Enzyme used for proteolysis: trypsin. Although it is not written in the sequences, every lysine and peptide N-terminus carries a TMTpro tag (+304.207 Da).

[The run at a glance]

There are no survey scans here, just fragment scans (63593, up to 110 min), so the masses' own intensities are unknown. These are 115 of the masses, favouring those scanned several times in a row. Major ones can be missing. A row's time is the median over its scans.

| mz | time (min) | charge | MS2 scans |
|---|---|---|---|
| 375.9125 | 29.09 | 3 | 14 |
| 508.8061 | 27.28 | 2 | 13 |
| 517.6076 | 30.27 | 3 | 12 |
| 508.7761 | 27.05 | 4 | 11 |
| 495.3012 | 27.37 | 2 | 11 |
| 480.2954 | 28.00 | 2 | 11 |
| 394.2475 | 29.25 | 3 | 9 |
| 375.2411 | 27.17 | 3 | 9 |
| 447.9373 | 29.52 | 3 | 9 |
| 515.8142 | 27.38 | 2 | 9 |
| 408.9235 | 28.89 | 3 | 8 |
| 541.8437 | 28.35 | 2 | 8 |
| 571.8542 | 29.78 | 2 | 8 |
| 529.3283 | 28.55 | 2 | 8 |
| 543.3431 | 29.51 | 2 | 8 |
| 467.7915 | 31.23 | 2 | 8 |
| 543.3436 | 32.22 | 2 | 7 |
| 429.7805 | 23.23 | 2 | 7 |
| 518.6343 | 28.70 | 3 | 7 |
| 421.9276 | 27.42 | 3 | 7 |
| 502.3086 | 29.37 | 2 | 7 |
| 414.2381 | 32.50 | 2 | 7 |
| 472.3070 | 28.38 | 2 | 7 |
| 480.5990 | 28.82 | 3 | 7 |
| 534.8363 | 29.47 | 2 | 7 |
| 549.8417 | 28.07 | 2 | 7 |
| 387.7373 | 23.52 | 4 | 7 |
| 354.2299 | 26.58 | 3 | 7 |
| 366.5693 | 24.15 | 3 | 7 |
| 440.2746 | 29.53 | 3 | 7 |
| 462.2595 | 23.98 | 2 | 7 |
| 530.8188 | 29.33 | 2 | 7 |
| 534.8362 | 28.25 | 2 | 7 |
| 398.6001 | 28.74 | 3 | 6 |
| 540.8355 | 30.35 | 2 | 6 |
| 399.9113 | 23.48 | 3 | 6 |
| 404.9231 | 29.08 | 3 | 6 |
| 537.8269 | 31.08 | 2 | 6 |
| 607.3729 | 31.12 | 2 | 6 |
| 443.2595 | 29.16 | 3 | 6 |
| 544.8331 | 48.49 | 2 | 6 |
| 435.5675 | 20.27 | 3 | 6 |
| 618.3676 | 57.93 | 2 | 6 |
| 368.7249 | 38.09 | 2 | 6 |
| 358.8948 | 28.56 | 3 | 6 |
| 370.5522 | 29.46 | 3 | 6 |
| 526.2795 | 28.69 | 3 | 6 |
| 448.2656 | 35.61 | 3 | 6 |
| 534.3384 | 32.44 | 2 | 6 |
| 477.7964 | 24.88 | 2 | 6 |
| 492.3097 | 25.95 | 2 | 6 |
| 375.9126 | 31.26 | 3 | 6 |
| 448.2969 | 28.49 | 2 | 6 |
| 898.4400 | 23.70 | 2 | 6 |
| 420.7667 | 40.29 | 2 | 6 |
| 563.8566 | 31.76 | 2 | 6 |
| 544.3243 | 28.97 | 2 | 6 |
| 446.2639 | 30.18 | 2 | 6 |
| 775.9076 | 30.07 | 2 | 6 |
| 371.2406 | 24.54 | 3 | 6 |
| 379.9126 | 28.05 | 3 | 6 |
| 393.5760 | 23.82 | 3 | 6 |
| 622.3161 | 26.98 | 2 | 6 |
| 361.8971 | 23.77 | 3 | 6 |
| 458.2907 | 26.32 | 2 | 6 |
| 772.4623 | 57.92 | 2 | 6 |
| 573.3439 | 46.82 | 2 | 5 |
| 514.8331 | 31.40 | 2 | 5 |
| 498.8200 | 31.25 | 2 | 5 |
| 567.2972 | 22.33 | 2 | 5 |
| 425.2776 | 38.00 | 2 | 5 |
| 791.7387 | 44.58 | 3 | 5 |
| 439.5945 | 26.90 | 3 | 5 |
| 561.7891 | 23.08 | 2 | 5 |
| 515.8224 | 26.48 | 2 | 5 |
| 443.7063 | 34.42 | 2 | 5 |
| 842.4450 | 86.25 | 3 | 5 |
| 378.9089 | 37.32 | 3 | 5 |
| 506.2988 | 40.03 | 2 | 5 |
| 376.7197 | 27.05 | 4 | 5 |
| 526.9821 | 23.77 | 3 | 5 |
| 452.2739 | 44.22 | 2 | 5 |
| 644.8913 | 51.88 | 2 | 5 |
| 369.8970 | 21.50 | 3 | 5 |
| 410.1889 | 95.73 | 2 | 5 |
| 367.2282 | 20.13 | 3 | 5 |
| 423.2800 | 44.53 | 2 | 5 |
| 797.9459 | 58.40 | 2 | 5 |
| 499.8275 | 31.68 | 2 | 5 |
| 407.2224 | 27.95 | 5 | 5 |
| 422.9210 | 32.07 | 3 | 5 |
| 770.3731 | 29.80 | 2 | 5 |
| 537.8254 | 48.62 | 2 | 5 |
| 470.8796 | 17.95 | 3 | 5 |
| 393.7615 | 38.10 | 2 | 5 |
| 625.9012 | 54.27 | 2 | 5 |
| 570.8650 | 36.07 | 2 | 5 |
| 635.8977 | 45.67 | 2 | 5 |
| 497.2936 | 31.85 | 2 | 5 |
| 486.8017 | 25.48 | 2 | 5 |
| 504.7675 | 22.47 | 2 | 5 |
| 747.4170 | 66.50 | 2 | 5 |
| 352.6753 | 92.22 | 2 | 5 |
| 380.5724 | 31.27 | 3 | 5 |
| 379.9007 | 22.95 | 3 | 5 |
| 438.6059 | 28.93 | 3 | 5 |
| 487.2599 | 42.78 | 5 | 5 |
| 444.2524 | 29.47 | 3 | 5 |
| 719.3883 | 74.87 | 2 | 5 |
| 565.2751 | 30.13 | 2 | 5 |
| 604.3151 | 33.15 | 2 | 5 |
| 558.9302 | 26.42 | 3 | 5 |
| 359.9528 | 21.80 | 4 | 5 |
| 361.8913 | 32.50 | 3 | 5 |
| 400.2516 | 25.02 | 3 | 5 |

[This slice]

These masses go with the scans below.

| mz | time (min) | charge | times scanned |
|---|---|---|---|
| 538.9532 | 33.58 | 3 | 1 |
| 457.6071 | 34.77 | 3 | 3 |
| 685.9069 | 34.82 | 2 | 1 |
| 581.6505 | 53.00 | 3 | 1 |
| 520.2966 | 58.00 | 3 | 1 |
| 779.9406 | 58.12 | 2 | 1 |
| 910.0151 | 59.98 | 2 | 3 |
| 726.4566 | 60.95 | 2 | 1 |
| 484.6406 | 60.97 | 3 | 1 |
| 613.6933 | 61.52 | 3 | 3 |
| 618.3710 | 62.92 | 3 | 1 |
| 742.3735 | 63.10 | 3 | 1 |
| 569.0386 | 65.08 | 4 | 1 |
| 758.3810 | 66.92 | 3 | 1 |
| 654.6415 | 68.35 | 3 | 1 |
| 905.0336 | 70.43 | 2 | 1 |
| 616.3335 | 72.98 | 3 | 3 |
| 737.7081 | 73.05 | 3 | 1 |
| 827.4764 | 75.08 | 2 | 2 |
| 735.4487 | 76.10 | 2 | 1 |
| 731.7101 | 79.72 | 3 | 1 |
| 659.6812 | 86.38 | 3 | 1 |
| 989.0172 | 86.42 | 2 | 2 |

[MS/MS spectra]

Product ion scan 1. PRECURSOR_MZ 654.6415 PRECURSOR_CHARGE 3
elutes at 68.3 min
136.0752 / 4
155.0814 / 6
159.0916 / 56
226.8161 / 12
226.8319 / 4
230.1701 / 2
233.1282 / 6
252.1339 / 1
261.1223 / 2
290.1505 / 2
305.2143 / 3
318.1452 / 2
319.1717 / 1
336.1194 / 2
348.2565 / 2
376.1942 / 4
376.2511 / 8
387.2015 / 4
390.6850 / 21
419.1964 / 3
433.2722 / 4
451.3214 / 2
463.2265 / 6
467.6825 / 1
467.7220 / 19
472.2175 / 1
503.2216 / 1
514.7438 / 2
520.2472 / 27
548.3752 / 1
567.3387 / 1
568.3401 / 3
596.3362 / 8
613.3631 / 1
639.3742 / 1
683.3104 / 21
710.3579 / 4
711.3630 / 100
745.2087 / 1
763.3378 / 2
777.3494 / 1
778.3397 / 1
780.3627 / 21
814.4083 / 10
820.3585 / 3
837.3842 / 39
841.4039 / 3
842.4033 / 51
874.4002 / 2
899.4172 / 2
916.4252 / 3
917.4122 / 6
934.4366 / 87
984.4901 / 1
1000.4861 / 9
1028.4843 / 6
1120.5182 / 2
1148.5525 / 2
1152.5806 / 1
Proposed peptide: AGYDMWPGPYGSGGSR, 99%
Peak annotations: 319.1717 = y3+; 376.1942 = y4+; 463.2265 = y5+; 520.2472 = y6+; 683.3104 = y7+; 780.3627 = y8+; 390.6850 = y8++; 837.3842 = y9+; 419.1964 = y9++; 934.4366 = y10+; 467.7220 = y10++; 1120.5182 = y11+; 376.2511 = b1+; 433.2722 = b2+; 596.3362 = b3+; 711.3630 = b4+; 842.4033 = b5+; 1028.4843 = b6+; 503.2216 = y6-NH3+; 763.3378 = y8-NH3+; 820.3585 = y9-NH3+; 916.4252 = y10-H2O+; 917.4122 = y10-NH3+; 348.2565 = a1+; 568.3401 = a3+; 814.4083 = a5+; 1000.4861 = a6+; 155.0814 = internal PG; 233.1282 = internal PY-CO; 252.1339 = internal PGP; 261.1223 = internal PY; 318.1452 = internal GPY; 336.1194 = internal GYD; 472.2175 = internal PGPYG; 136.0752 = immonium Y; 159.0916 = immonium W; 305.2143 = tag ion

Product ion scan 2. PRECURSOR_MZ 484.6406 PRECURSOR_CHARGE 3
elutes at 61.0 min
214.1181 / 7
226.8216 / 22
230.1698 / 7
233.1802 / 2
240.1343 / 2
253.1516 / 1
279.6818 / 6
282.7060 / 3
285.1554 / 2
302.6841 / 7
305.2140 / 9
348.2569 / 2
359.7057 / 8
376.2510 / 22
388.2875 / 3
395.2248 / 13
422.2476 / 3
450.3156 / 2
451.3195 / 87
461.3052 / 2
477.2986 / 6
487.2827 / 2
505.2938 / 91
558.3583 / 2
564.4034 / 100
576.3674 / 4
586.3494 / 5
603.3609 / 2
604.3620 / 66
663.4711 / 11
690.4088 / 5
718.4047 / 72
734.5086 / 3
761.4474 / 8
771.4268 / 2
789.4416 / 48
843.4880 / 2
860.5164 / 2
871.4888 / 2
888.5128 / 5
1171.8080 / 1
Proposed peptide: AEVNAVLK, 99%
Peak annotations: 451.3195 = y1+; 564.4034 = y2+; 282.7060 = y2++; 663.4711 = y3+; 734.5086 = y4+; 376.2510 = b1+; 505.2938 = b2+; 604.3620 = b3+; 718.4047 = b4+; 789.4416 = b5+; 888.5128 = b6+; 487.2827 = b2-H2O+; 586.3494 = b3-H2O+; 771.4268 = b5-H2O+; 871.4888 = b6-NH3+; 348.2569 = a1+; 477.2986 = a2+; 576.3674 = a3+; 690.4088 = a4+; 761.4474 = a5+; 860.5164 = a6+; 214.1181 = internal VN; 285.1554 = internal VNA; 305.2140 = tag ion

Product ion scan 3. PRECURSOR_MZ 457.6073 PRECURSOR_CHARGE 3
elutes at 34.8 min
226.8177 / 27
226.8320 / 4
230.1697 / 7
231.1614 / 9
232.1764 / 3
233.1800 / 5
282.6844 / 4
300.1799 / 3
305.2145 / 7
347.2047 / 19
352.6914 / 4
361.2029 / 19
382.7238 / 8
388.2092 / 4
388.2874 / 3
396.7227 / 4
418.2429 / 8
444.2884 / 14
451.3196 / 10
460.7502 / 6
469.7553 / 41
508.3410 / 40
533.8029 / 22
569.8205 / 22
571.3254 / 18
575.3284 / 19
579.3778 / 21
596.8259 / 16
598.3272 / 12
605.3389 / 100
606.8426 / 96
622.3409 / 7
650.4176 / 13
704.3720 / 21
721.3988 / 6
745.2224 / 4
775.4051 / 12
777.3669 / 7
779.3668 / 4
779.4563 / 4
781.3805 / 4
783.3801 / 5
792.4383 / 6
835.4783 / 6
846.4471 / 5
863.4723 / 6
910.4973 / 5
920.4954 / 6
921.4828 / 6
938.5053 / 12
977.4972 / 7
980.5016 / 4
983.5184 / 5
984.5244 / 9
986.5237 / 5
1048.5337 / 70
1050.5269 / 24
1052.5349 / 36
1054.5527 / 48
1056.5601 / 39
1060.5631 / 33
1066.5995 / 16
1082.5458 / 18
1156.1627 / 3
Proposed peptide: RMEAAGK, 90%
Peak annotations: 451.3196 = y1+; 508.3410 = y2+; 579.3778 = y3+; 650.4176 = y4+; 779.4563 = y5+; 910.4973 = y6+; 231.1614 = b1++; 721.3988 = b3+; 361.2029 = b3++; 792.4383 = b4+; 396.7227 = b4++; 863.4723 = b5+; 920.4954 = b6+; 460.7502 = b6++; 575.3284 = b2-NH3+; 704.3720 = b3-NH3+; 352.6914 = b3-NH3++; 775.4051 = b4-NH3+; 388.2092 = b4-NH3++; 846.4471 = b5-NH3+; 835.4783 = a5+; 305.2145 = tag ion

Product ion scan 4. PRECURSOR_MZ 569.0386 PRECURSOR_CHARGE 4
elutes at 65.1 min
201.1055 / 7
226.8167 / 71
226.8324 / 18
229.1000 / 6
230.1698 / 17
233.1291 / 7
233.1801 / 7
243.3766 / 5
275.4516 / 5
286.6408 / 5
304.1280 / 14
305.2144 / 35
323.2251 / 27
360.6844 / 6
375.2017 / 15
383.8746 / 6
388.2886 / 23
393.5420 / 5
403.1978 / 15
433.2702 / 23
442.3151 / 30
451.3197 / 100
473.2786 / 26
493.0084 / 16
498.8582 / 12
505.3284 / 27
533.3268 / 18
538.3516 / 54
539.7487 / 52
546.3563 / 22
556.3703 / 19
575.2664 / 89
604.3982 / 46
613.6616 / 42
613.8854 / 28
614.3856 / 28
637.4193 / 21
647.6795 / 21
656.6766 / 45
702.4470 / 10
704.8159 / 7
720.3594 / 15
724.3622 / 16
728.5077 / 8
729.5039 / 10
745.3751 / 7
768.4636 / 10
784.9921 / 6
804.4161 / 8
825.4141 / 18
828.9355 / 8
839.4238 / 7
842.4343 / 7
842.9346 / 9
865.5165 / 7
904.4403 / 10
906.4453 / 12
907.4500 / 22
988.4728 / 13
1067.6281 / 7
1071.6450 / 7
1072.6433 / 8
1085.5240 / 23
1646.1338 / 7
Proposed peptide: HYDWN(deam)GAMQPMVSK, 95%
Peak annotations: 451.3197 = y1+; 538.3516 = y2+; 637.4193 = y3+; 768.4636 = y4+; 865.5165 = y5+; 720.3594 = b3+; 360.6844 = b3++; 906.4453 = b4+; 539.7487 = b6++; 575.2664 = b7++; 704.8159 = b9++; 305.2144 = tag ion

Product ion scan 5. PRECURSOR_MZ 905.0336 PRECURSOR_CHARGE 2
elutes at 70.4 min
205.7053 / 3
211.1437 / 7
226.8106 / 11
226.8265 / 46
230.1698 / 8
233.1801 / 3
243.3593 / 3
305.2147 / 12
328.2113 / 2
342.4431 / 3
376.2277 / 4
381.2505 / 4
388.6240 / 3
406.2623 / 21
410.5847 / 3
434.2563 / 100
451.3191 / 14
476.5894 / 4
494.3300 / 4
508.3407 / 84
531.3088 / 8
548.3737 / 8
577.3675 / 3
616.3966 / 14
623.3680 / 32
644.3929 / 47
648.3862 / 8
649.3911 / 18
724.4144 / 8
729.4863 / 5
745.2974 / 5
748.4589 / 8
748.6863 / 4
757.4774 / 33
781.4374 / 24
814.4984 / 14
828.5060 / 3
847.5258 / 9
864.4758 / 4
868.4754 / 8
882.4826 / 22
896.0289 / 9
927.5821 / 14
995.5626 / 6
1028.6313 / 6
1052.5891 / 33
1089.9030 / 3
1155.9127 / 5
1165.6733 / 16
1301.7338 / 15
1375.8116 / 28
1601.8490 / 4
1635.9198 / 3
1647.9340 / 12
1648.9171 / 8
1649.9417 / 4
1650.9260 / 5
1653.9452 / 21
Proposed peptide: EPIIGLTGTN(deam)GK, 99%
Peak annotations: 451.3191 = y1+; 508.3407 = y2+; 623.3680 = y3+; 724.4144 = y4+; 781.4374 = y5+; 882.4826 = y6+; 995.5626 = y7+; 1052.5891 = y8+; 1165.6733 = y9+; 1375.8116 = y11+; 434.2563 = b1+; 531.3088 = b2+; 644.3929 = b3+; 757.4774 = b4+; 814.4984 = b5+; 927.5821 = b6+; 1028.6313 = b7+; 1301.7338 = b10+; 864.4758 = y6-H2O+; 406.2623 = a1+; 616.3966 = a3+; 729.4863 = a4+; 896.0289 = prec-H2O++; 211.1437 = internal PI; 381.2505 = internal PIIG; 494.3300 = internal PIIGL; 305.2147 = tag ion

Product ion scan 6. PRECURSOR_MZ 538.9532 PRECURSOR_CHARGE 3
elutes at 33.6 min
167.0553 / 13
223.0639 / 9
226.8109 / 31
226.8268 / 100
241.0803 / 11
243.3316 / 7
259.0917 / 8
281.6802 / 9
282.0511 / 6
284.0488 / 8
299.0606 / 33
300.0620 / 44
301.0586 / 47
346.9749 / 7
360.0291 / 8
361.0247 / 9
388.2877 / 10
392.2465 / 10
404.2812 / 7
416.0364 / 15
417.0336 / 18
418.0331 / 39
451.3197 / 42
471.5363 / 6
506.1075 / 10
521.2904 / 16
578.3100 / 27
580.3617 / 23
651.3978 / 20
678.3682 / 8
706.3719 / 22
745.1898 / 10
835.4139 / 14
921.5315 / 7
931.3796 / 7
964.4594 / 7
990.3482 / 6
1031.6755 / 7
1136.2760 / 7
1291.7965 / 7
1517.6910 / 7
Proposed peptide: SQ(deam)GQEEAEK, 99%
Peak annotations: 451.3197 = y1+; 580.3617 = y2+; 651.3978 = y3+; 392.2465 = b1+; 521.2904 = b2+; 578.3100 = b3+; 706.3719 = b4+; 835.4139 = b5+; 964.4594 = b6+; 281.6802 = y2-H2O++

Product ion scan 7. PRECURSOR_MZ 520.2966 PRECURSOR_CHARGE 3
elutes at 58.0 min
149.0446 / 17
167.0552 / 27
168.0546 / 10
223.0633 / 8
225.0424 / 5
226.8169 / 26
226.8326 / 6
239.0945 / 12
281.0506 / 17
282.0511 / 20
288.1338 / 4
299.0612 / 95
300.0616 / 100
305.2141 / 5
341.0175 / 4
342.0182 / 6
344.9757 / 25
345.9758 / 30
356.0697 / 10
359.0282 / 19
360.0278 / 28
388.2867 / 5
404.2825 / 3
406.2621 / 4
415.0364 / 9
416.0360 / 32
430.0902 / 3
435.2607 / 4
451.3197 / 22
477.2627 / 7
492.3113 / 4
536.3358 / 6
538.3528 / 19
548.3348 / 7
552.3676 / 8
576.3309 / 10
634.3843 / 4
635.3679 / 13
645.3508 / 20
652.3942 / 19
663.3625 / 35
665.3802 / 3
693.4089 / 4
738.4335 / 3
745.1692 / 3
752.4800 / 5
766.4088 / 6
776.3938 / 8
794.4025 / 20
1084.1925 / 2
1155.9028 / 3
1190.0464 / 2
Proposed peptide: DGVSMLNSK, 99%
Peak annotations: 451.3197 = y1+; 538.3528 = y2+; 652.3942 = y3+; 477.2627 = b2+; 576.3309 = b3+; 663.3625 = b4+; 794.4025 = b5+; 634.3843 = y3-H2O+; 635.3679 = y3-NH3+; 645.3508 = b4-H2O+; 776.3938 = b5-H2O+; 548.3348 = a3+; 766.4088 = a5+; 305.2141 = tag ion

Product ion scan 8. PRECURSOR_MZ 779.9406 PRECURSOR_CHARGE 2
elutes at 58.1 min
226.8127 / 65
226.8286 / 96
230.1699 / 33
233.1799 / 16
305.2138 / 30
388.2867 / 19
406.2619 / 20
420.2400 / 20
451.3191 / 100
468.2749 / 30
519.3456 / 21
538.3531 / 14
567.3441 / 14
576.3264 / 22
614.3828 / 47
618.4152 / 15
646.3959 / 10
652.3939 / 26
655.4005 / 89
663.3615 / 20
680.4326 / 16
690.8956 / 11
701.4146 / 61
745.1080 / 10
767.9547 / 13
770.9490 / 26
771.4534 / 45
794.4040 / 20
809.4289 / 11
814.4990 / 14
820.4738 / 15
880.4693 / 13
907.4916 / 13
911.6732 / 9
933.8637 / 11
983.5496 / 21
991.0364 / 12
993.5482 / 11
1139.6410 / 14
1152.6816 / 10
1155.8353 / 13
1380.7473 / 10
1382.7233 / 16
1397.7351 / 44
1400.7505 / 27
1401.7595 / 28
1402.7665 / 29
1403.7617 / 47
The same neutral mass as scan 7, in a different charge state and at about the same time. Shared peaks include scan 7's b3+, b4+, b5+, y1+, y2+ and y3+.
Proposed peptide: DGVSMLNSK, 99%
Peak annotations: 451.3191 = y1+; 538.3531 = y2+; 652.3939 = y3+; 983.5496 = y6+; 1139.6410 = y8+; 420.2400 = b1+; 576.3264 = b3+; 663.3615 = b4+; 794.4040 = b5+; 907.4916 = b6+; 305.2138 = tag ion

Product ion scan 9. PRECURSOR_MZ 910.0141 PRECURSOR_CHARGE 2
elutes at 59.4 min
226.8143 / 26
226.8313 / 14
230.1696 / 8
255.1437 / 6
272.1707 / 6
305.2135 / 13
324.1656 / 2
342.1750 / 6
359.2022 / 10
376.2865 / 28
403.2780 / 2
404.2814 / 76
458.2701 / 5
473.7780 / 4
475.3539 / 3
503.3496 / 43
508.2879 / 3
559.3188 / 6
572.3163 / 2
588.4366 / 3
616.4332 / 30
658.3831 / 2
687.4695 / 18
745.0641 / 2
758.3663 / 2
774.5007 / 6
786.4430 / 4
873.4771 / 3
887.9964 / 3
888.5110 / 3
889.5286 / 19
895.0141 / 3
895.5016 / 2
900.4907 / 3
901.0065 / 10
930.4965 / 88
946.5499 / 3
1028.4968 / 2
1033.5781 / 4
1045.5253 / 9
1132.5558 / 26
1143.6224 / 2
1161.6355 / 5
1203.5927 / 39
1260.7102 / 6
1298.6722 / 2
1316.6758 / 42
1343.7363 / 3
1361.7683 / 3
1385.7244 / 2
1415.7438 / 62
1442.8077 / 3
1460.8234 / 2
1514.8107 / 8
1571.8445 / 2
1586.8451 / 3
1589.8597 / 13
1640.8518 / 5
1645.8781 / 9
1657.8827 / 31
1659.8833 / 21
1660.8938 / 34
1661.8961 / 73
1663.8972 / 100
Proposed peptide: RGNTGRSQVAEALR, 90%
Peak annotations: 559.3188 = y5+; 658.3831 = y6+; 786.4430 = y7+; 873.4771 = y8+; 946.5499 = b6+; 1033.5781 = b7+; 1161.6355 = b8+; 1260.7102 = b9+; 508.2879 = b7-H2O++; 1143.6224 = b8-H2O+; 572.3163 = b8-H2O++; 1514.8107 = b12-NH3+; 901.0065 = prec-H2O++; 305.2135 = tag ion

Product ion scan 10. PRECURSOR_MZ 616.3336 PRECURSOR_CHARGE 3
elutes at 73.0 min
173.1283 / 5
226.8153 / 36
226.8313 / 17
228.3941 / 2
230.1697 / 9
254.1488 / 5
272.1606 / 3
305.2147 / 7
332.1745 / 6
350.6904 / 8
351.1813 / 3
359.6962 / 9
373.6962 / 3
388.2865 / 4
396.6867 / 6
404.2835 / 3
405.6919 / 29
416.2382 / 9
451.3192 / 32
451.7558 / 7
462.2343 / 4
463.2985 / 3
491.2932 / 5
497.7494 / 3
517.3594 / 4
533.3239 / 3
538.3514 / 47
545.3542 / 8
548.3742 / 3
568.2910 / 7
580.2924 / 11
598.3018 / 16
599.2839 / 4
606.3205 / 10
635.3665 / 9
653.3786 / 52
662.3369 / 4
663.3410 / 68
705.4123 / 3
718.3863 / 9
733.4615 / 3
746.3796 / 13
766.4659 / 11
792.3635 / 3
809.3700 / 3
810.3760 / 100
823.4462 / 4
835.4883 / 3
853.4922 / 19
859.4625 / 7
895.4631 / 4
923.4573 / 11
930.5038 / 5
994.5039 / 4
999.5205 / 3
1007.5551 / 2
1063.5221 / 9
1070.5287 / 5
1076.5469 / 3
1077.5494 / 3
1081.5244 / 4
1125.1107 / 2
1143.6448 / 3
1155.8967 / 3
Proposed peptide: WDGM(ox)LASLDSK, 99%
Peak annotations: 451.3192 = y1+; 538.3514 = y2+; 653.3786 = y3+; 766.4659 = y4+; 853.4922 = y5+; 491.2932 = b1+; 606.3205 = b2+; 663.3410 = b3+; 810.3760 = b4+; 923.4573 = b5+; 994.5039 = b6+; 1081.5244 = b7+; 635.3665 = y3-H2O+; 835.4883 = y5-H2O+; 746.3796 = b4-CH4SO+; 792.3635 = b4-H2O+; 859.4625 = b5-CH4SO+; 930.5038 = b6-CH4SO+; 1063.5221 = b7-H2O+; 463.2985 = a1+; 895.4631 = a5+; 254.1488 = internal LAS-H2O; 272.1606 = internal LAS; 305.2147 = tag ion

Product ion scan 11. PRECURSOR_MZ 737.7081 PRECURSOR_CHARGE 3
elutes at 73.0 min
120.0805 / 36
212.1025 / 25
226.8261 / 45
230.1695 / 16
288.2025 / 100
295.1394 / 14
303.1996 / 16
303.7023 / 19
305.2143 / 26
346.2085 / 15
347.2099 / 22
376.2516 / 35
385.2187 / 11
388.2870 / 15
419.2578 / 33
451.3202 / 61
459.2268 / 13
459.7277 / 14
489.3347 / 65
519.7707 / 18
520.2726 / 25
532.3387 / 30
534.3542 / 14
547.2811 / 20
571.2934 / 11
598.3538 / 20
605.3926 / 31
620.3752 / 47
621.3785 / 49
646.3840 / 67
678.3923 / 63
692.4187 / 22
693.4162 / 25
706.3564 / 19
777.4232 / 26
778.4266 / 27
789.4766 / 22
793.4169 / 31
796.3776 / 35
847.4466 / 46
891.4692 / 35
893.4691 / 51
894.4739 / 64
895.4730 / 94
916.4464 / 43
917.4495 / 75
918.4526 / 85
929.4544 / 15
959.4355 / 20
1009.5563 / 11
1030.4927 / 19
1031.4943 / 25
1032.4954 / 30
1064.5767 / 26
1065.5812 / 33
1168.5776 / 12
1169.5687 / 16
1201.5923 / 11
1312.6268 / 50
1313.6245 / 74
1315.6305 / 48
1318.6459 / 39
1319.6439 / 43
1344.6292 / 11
Proposed peptide: NLNMNFELSDEM(ox)K selected as M+2, 99%
Peak annotations: 451.3202 = y1+; 598.3538 = y2+; 929.4544 = y5+; 1318.6459 = y8+; 419.2578 = b1+; 532.3387 = b2+; 646.3840 = b3+; 777.4232 = b4+; 891.4692 = b5+; 534.3542 = y2-CH4SO+; 778.4266 = y4-CH4SO+; 120.0805 = immonium F; 305.2143 = tag ion; 1319.6439 = y8+ isotope

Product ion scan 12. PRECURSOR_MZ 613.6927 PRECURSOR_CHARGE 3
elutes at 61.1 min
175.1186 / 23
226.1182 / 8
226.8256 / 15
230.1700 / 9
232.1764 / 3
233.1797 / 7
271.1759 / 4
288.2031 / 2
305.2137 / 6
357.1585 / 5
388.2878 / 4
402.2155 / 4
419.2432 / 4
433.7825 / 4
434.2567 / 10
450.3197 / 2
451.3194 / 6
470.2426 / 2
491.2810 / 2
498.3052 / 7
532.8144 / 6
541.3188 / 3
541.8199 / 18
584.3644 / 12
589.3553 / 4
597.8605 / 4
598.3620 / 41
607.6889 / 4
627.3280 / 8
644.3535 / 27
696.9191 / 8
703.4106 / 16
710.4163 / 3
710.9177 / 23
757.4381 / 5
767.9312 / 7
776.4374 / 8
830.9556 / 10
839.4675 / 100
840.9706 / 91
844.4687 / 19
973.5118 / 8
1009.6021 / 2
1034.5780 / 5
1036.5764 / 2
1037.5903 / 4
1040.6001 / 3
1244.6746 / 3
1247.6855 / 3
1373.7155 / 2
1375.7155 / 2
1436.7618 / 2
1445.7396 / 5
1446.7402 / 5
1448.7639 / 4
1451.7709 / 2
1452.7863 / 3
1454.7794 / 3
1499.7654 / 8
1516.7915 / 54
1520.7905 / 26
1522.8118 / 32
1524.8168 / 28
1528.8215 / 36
Proposed peptide: EKESLPQMLR, 99%
Peak annotations: 175.1186 = y1+; 288.2031 = y2+; 419.2432 = y3+; 644.3535 = y5+; 757.4381 = y6+; 844.4687 = y7+; 973.5118 = y8+; 703.4106 = y9++; 434.2567 = b1+; 433.7825 = b2++; 498.3052 = b3++; 541.8199 = b4++; 598.3620 = b5++; 710.9177 = b7++; 776.4374 = b8++; 271.1759 = y2-NH3+; 402.2155 = y3-NH3+; 627.3280 = y5-NH3+; 532.8144 = b4-H2O++; 589.3553 = b5-H2O++; 767.9312 = b8-NH3++; 607.6889 = prec-H2O+++; 357.1585 = internal PQM; 470.2426 = internal LPQM; 305.2137 = tag ion

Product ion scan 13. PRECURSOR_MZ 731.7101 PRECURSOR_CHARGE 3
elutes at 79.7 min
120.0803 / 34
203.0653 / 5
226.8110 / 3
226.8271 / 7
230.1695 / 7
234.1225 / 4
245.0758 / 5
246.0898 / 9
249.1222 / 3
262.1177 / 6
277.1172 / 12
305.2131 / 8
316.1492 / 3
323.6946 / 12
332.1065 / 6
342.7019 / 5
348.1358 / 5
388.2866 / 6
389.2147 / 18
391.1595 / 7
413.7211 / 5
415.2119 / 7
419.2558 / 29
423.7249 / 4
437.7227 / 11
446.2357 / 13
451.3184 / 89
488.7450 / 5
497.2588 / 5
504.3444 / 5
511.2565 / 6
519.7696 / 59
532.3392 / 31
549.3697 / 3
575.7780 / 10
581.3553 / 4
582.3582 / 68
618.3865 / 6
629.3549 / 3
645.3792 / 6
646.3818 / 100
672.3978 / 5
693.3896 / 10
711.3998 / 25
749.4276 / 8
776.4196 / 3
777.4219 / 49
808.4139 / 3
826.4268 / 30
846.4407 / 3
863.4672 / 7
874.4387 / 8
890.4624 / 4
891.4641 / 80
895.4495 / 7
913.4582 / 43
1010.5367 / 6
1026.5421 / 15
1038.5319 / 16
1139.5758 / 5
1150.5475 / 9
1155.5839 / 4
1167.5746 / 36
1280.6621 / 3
Proposed peptide: NLNMNFELSDEMK, 99%
Peak annotations: 451.3184 = y1+; 582.3582 = y2+; 711.3998 = y3+; 826.4268 = y4+; 413.7211 = y4++; 913.4582 = y5+; 1026.5421 = y6+; 1155.5839 = y7+; 419.2558 = b1+; 532.3392 = b2+; 646.3818 = b3+; 777.4219 = b4+; 891.4641 = b5+; 1038.5319 = b6+; 1167.5746 = b7+; 1280.6621 = b8+; 693.3896 = y3-H2O+; 808.4139 = y4-H2O+; 895.4495 = y5-H2O+; 629.3549 = b3-NH3+; 874.4387 = b5-NH3+; 1150.5475 = b7-NH3+; 504.3444 = a2+; 618.3865 = a3+; 749.4276 = a4+; 863.4672 = a5+; 1010.5367 = a6+; 1139.5758 = a7+; 203.0653 = internal SD; 234.1225 = internal NF-CO; 245.0758 = internal DE; 246.0898 = internal NM; 249.1222 = internal FE-CO; 262.1177 = internal NF; 277.1172 = internal FE; 316.1492 = internal LSD; 332.1065 = internal SDE; 391.1595 = internal NFE; 120.0803 = immonium F; 305.2131 = tag ion

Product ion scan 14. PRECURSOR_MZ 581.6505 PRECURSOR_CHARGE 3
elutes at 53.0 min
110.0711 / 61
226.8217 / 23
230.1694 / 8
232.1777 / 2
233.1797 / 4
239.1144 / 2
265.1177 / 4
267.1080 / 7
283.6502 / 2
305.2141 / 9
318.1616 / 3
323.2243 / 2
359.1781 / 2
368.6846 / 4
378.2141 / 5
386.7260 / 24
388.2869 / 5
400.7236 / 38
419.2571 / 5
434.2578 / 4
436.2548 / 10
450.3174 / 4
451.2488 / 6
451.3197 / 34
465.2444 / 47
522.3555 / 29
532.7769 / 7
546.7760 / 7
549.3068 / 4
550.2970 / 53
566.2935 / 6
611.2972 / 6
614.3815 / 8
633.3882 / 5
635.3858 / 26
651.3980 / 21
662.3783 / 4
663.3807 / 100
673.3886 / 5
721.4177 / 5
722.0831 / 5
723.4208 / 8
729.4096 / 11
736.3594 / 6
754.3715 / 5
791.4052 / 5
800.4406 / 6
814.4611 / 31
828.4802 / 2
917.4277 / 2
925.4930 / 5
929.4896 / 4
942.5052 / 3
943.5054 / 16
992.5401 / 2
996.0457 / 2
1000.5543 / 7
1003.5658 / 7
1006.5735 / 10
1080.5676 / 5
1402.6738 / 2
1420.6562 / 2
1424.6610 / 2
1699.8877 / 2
Proposed peptide: MNLHEYQ(deam)AK, 75% / MNIHEYQ(deam)AK, 25%
The I/L forms fit the peaks equally well.
Peak annotations, taking the likeliest candidate: 451.3197 = y1+; 522.3555 = y2+; 651.3980 = y3+; 814.4611 = y4+; 943.5054 = y5+; 1080.5676 = y6+; 436.2548 = b1+; 550.2970 = b2+; 663.3807 = b3+; 800.4406 = b4+; 400.7236 = b4++; 929.4896 = b5+; 465.2444 = b5++; 546.7760 = b6++; 611.2972 = b7++; 633.3882 = y3-H2O+; 925.4930 = y5-H2O+; 635.3858 = a3+; 239.1144 = internal HE-CO; 267.1080 = internal HE; 110.0711 = immonium H; 305.2141 = tag ion

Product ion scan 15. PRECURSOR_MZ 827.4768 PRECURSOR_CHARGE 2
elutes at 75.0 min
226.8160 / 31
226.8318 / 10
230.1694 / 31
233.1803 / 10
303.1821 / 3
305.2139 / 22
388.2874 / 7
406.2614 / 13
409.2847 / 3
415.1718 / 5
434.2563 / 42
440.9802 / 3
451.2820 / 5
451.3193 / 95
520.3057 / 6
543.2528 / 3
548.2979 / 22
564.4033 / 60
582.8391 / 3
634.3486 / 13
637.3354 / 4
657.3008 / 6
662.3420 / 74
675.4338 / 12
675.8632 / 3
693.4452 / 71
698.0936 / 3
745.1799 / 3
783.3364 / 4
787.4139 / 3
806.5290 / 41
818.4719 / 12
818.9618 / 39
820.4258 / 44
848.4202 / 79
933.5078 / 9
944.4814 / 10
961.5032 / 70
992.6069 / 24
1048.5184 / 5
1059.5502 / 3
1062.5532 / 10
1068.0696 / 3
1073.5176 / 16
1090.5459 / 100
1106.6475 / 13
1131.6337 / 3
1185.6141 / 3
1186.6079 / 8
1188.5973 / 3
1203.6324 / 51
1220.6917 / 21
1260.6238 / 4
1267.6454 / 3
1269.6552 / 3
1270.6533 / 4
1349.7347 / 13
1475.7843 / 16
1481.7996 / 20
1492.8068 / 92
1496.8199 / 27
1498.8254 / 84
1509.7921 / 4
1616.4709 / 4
Proposed peptide: ENNWLEIK, 99%
Peak annotations: 451.3193 = y1+; 564.4033 = y2+; 693.4452 = y3+; 806.5290 = y4+; 992.6069 = y5+; 1106.6475 = y6+; 1220.6917 = y7+; 434.2563 = b1+; 548.2979 = b2+; 662.3420 = b3+; 848.4202 = b4+; 961.5032 = b5+; 1090.5459 = b6+; 1203.6324 = b7+; 675.4338 = y3-H2O+; 944.4814 = b5-NH3+; 1073.5176 = b6-NH3+; 1185.6141 = b7-H2O+; 1186.6079 = b7-NH3+; 406.2614 = a1+; 520.3057 = a2+; 634.3486 = a3+; 820.4258 = a4+; 933.5078 = a5+; 1062.5532 = a6+; 818.4719 = prec-H2O++; 818.9618 = prec-NH3++; 415.1718 = internal NNW; 543.2528 = internal NWLE; 305.2139 = tag ion

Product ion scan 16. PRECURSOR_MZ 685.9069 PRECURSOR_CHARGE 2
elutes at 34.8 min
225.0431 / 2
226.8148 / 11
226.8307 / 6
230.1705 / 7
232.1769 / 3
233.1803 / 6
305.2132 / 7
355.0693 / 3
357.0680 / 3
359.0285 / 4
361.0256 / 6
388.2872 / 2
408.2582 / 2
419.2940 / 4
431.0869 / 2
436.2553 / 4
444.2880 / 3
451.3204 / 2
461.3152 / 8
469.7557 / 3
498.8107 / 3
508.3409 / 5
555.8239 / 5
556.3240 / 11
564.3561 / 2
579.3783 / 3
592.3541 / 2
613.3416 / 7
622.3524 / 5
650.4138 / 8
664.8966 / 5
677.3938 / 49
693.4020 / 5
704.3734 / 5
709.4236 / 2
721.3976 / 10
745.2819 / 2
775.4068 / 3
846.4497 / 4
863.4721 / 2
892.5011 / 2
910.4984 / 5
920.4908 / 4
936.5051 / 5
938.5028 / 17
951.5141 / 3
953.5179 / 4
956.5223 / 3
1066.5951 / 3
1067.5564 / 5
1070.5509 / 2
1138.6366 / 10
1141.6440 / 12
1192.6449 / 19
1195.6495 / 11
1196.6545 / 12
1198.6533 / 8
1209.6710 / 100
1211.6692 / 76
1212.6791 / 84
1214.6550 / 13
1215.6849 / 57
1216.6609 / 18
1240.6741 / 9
The same neutral mass as scan 3, at another charge and at about the same time. Recurring here: scan 3's b3+, b5+, b6+, y1+, y2+, y3+, y4+ and y6+.
Proposed peptide: RMEAAGK, 80% / another sequence or form, 20%
Peak annotations: 451.3204 = y1+; 508.3409 = y2+; 579.3783 = y3+; 650.4138 = y4+; 910.4984 = y6+; 461.3152 = b1+; 592.3541 = b2+; 721.3976 = b3+; 863.4721 = b5+; 920.4908 = b6+; 704.3734 = b3-NH3+; 775.4068 = b4-NH3+; 846.4497 = b5-NH3+; 564.3561 = a2+; 693.4020 = a3+; 892.5011 = a6+; 677.3938 = prec-NH3++; 305.2132 = tag ion

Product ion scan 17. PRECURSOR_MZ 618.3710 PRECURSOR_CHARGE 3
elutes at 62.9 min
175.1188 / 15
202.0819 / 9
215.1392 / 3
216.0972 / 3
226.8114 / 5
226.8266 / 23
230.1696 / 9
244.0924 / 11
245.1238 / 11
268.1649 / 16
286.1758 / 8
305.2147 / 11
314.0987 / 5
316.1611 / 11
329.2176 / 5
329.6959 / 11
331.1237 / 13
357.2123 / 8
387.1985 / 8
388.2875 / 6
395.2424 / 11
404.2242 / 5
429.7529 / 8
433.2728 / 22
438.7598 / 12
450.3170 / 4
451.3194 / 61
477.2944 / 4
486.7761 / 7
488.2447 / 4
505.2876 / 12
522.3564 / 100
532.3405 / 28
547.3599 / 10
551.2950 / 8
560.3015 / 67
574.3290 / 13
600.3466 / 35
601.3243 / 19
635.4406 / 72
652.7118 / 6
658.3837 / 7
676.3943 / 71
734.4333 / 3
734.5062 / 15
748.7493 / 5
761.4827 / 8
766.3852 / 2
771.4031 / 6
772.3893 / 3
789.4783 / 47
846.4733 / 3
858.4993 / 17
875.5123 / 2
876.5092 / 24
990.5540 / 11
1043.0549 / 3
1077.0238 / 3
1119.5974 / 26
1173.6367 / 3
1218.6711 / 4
Proposed peptide: QVSGLSNEVIAK, 99%
Peak annotations: 451.3194 = y1+; 522.3564 = y2+; 635.4406 = y3+; 734.5062 = y4+; 433.2728 = b1+; 532.3405 = b2+; 676.3943 = b4+; 789.4783 = b5+; 876.5092 = b6+; 990.5540 = b7+; 1119.5974 = b8+; 1218.6711 = b9+; 658.3837 = b4-H2O+; 858.4993 = b6-H2O+; 761.4827 = a5+; 202.0819 = internal SN; 216.0972 = internal NE-CO; 244.0924 = internal NE; 331.1237 = internal SNE; 357.2123 = internal VSGL; 305.2147 = tag ion

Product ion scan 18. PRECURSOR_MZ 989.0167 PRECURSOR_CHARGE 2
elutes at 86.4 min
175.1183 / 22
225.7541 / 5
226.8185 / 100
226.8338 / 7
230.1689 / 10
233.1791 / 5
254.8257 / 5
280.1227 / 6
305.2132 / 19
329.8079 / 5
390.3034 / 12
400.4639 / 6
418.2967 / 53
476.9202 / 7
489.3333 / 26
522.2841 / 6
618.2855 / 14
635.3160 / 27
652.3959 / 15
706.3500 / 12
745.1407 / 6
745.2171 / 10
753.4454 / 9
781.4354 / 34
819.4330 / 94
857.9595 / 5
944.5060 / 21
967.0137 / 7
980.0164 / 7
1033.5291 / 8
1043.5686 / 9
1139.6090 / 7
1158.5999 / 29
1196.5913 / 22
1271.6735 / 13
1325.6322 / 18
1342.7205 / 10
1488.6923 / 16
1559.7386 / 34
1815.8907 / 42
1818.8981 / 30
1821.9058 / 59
Proposed peptide: LAYEYVDLAPFTDR, 99%
Peak annotations: 175.1183 = y1+; 635.3160 = y5+; 706.3500 = y6+; 819.4330 = y7+; 1033.5291 = y9+; 1196.5913 = y10+; 1325.6322 = y11+; 1488.6923 = y12+; 1559.7386 = y13+; 418.2967 = b1+; 489.3333 = b2+; 652.3959 = b3+; 781.4354 = b4+; 944.5060 = b5+; 1043.5686 = b6+; 1158.5999 = b7+; 1271.6735 = b8+; 1342.7205 = b9+; 618.2855 = y5-NH3+; 390.3034 = a1+; 753.4454 = a4+; 980.0164 = prec-H2O++; 305.2132 = tag ion

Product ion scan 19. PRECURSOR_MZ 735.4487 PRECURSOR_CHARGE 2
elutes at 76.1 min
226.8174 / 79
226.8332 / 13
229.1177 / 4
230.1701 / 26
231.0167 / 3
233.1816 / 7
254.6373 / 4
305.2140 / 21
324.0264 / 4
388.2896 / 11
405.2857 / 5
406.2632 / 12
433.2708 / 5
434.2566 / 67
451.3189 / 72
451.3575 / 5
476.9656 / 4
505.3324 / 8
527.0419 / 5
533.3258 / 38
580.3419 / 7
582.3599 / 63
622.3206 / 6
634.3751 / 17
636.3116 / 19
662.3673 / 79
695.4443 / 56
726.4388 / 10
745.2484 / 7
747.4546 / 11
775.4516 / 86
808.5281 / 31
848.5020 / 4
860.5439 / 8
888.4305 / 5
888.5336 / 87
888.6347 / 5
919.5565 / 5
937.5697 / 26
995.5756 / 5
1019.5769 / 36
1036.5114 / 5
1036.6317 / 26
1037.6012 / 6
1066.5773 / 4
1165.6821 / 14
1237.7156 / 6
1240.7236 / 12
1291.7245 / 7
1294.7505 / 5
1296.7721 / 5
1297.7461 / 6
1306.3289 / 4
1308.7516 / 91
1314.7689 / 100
Proposed peptide: EVELLMK, 99%
Peak annotations: 451.3189 = y1+; 582.3599 = y2+; 695.4443 = y3+; 808.5281 = y4+; 937.5697 = y5+; 1036.6317 = y6+; 434.2566 = b1+; 533.3258 = b2+; 662.3673 = b3+; 775.4516 = b4+; 888.5336 = b5+; 1019.5769 = b6+; 919.5565 = y5-H2O+; 406.2632 = a1+; 505.3324 = a2+; 634.3751 = a3+; 747.4546 = a4+; 860.5439 = a5+; 726.4388 = prec-H2O++; 229.1177 = internal VE; 305.2140 = tag ion

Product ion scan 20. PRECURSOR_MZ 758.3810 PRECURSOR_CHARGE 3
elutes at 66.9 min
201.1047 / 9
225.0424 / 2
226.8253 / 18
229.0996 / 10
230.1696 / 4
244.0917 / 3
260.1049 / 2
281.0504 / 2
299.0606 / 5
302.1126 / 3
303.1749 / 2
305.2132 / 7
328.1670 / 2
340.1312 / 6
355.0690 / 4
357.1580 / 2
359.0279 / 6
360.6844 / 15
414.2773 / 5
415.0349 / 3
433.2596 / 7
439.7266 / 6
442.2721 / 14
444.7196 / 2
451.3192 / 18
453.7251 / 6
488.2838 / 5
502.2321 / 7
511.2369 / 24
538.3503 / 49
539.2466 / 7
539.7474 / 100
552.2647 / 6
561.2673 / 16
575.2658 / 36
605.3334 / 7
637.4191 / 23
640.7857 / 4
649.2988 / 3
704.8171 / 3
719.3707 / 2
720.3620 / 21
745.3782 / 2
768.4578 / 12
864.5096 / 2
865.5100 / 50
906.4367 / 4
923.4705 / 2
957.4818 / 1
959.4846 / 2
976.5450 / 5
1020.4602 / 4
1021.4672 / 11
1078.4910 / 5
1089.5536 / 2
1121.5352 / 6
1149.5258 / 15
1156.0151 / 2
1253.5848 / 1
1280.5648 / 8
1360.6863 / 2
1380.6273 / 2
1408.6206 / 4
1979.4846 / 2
Same neutral mass as scan 4, in a different charge state, but 2 min later. Recurring here: scan 4's b6++, b7++, b9++, y1+, y2+, y3+, y4+ and y5+.
Proposed peptide: HYDWN(deam)GAMQPMVSK, 99%
Peak annotations: 451.3192 = y1+; 538.3503 = y2+; 637.4191 = y3+; 768.4578 = y4+; 865.5100 = y5+; 433.2596 = y5++; 442.2721 = b1+; 605.3334 = b2+; 303.1749 = b2++; 720.3620 = b3+; 360.6844 = b3++; 906.4367 = b4+; 453.7251 = b4++; 1021.4672 = b5+; 511.2369 = b5++; 1078.4910 = b6+; 539.7474 = b6++; 1149.5258 = b7+; 575.2658 = b7++; 1280.5648 = b8+; 640.7857 = b8++; 1408.6206 = b9+; 704.8171 = b9++; 976.5450 = y6-NH3+; 488.2838 = y6-H2O++; 444.7196 = b4-H2O++; 502.2321 = b5-H2O++; 414.2773 = a1+; 1121.5352 = a7+; 1380.6273 = a9+; 201.1047 = internal PM-CO; 229.0996 = internal PM; 244.0917 = internal N(deam)GA; 260.1049 = internal MQ; 302.1126 = internal DW; 328.1670 = internal PMV; 357.1580 = internal MQP; 305.2132 = tag ion

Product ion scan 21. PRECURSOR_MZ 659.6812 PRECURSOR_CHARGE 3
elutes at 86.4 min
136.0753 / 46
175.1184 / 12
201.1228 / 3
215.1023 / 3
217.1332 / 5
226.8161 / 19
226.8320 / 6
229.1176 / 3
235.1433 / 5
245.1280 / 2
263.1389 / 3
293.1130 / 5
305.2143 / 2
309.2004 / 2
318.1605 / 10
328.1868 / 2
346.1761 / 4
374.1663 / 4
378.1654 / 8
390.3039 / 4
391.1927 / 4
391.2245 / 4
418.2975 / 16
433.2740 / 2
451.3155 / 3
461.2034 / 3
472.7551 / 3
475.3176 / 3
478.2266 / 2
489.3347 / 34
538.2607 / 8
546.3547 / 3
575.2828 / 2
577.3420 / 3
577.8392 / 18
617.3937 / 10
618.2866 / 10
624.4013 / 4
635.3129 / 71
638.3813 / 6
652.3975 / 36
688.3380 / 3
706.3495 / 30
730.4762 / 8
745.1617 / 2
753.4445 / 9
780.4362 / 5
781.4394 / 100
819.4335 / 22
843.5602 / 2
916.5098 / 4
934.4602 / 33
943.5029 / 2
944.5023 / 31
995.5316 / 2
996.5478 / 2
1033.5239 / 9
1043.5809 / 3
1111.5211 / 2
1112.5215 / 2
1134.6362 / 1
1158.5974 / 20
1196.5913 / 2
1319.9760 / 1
The same neutral mass as scan 18, in a different charge state and at about the same time. Shared peaks include scan 18's b5+, b7+, y1+, y5+, y6+, y7+, y9+ and y10+.
Proposed peptide: LAYEYVDLAPFTDR, 99%
Peak annotations: 175.1184 = y1+; 391.1927 = y3+; 538.2607 = y4+; 635.3129 = y5+; 318.1605 = y5++; 706.3495 = y6+; 819.4335 = y7+; 934.4602 = y8+; 1033.5239 = y9+; 1196.5913 = y10+; 418.2975 = b1+; 489.3347 = b2+; 652.3975 = b3+; 781.4394 = b4+; 944.5023 = b5+; 1158.5974 = b7+; 374.1663 = y3-NH3+; 618.2866 = y5-NH3+; 688.3380 = y6-H2O+; 390.3039 = a1+; 624.4013 = a3+; 753.4445 = a4+; 916.5098 = a5+; 201.1228 = internal DL-CO; 215.1023 = internal VD; 217.1332 = internal PF-CO; 229.1176 = internal DL; 235.1433 = internal YV-CO; 245.1280 = internal PF; 263.1389 = internal YV; 293.1130 = internal YE; 328.1868 = internal VDL; 346.1761 = internal PFT; 378.1654 = internal YVD; 461.2034 = internal PFTD; 136.0753 = immonium Y; 305.2143 = tag ion

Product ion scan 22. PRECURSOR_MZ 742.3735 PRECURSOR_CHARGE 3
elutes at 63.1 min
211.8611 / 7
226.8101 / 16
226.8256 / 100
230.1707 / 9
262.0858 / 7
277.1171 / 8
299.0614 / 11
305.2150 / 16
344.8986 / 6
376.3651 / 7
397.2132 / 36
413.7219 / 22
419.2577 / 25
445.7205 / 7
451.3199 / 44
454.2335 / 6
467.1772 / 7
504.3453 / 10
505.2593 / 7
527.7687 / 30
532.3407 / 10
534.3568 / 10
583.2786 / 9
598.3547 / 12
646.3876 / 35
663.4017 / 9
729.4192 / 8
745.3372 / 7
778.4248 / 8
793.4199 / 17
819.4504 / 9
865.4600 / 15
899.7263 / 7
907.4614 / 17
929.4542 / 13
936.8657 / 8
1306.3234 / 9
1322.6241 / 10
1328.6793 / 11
Against scan 13, this peptide measures about 31.99 Da heavier. Recurring here: that scan's b1+, b2+, b3+ and y1+.
Proposed peptide: NLNM(ox)NFELSDEM(ox)K, 99%
Peak annotations: 451.3199 = y1+; 598.3547 = y2+; 929.4542 = y5+; 419.2577 = b1+; 532.3407 = b2+; 646.3876 = b3+; 793.4199 = b4+; 907.4614 = b5+; 534.3568 = y2-CH4SO+; 663.4017 = y3-CH4SO+; 778.4248 = y4-CH4SO+; 865.4600 = y5-CH4SO+; 729.4192 = b4-CH4SO+; 504.3453 = a2+; 305.2150 = tag ion

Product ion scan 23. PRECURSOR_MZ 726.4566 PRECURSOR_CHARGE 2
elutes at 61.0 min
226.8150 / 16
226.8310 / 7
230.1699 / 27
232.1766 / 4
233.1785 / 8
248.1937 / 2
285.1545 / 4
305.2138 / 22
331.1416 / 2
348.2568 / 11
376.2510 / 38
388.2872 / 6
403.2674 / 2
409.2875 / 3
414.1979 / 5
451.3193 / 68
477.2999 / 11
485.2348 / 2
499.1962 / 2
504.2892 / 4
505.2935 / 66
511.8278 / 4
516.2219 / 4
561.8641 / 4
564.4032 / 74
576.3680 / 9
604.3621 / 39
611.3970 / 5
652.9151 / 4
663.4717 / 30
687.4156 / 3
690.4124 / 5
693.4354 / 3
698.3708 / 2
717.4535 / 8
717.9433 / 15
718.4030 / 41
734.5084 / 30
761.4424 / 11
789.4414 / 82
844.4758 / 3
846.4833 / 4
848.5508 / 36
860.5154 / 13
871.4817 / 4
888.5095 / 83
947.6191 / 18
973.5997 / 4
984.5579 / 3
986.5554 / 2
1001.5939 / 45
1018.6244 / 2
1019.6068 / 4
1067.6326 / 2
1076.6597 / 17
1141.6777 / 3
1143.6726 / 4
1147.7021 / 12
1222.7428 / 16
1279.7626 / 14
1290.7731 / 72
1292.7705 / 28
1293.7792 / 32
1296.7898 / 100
The same neutral mass as scan 2, in a different charge state and at about the same time. Recurring here: that scan's b3+, b4+, b5+, b6+, y1+, y2+, y3+ and y4+.
Proposed peptide: AEVNAVLK, 99%
Peak annotations: 451.3193 = y1+; 564.4032 = y2+; 663.4717 = y3+; 734.5084 = y4+; 848.5508 = y5+; 947.6191 = y6+; 1076.6597 = y7+; 376.2510 = b1+; 505.2935 = b2+; 604.3621 = b3+; 718.4030 = b4+; 789.4414 = b5+; 888.5095 = b6+; 1001.5939 = b7+; 871.4817 = b6-NH3+; 984.5579 = b7-NH3+; 348.2568 = a1+; 477.2999 = a2+; 576.3680 = a3+; 690.4124 = a4+; 761.4424 = a5+; 860.5154 = a6+; 973.5997 = a7+; 717.4535 = prec-H2O++; 717.9433 = prec-NH3++; 285.1545 = internal VNA; 414.1979 = internal EVNA; 305.2138 = tag ion

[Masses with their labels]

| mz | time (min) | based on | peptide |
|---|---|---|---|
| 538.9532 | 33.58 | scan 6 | SQ(deam)GQEEAEK |
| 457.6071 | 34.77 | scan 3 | RMEAAGK |
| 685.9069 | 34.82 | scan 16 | RMEAAGK (uncertain) |
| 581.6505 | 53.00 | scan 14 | MNLHEYQ(deam)AK (I or L uncertain) |
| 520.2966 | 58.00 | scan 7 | DGVSMLNSK |
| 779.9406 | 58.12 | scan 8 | DGVSMLNSK |
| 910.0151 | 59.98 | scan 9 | RGNTGRSQVAEALR |
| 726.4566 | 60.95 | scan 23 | AEVNAVLK |
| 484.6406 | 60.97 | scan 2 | AEVNAVLK |
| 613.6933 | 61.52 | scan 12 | EKESLPQMLR |
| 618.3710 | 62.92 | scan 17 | QVSGLSNEVIAK |
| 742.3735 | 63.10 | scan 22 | NLNM(ox)NFELSDEM(ox)K |
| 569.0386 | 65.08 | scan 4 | HYDWN(deam)GAMQPMVSK |
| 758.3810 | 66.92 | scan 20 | HYDWN(deam)GAMQPMVSK |
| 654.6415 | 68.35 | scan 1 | AGYDMWPGPYGSGGSR |
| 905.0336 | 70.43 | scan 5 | EPIIGLTGTN(deam)GK |
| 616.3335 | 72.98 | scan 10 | WDGM(ox)LASLDSK |
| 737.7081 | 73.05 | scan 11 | NLNMNFELSDEM(ox)K selected as M+2 |
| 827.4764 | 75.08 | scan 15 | ENNWLEIK |
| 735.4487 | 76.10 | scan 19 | EVELLMK |
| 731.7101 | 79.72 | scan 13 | NLNMNFELSDEMK |
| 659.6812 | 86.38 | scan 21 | LAYEYVDLAPFTDR |
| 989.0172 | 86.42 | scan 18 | LAYEYVDLAPFTDR |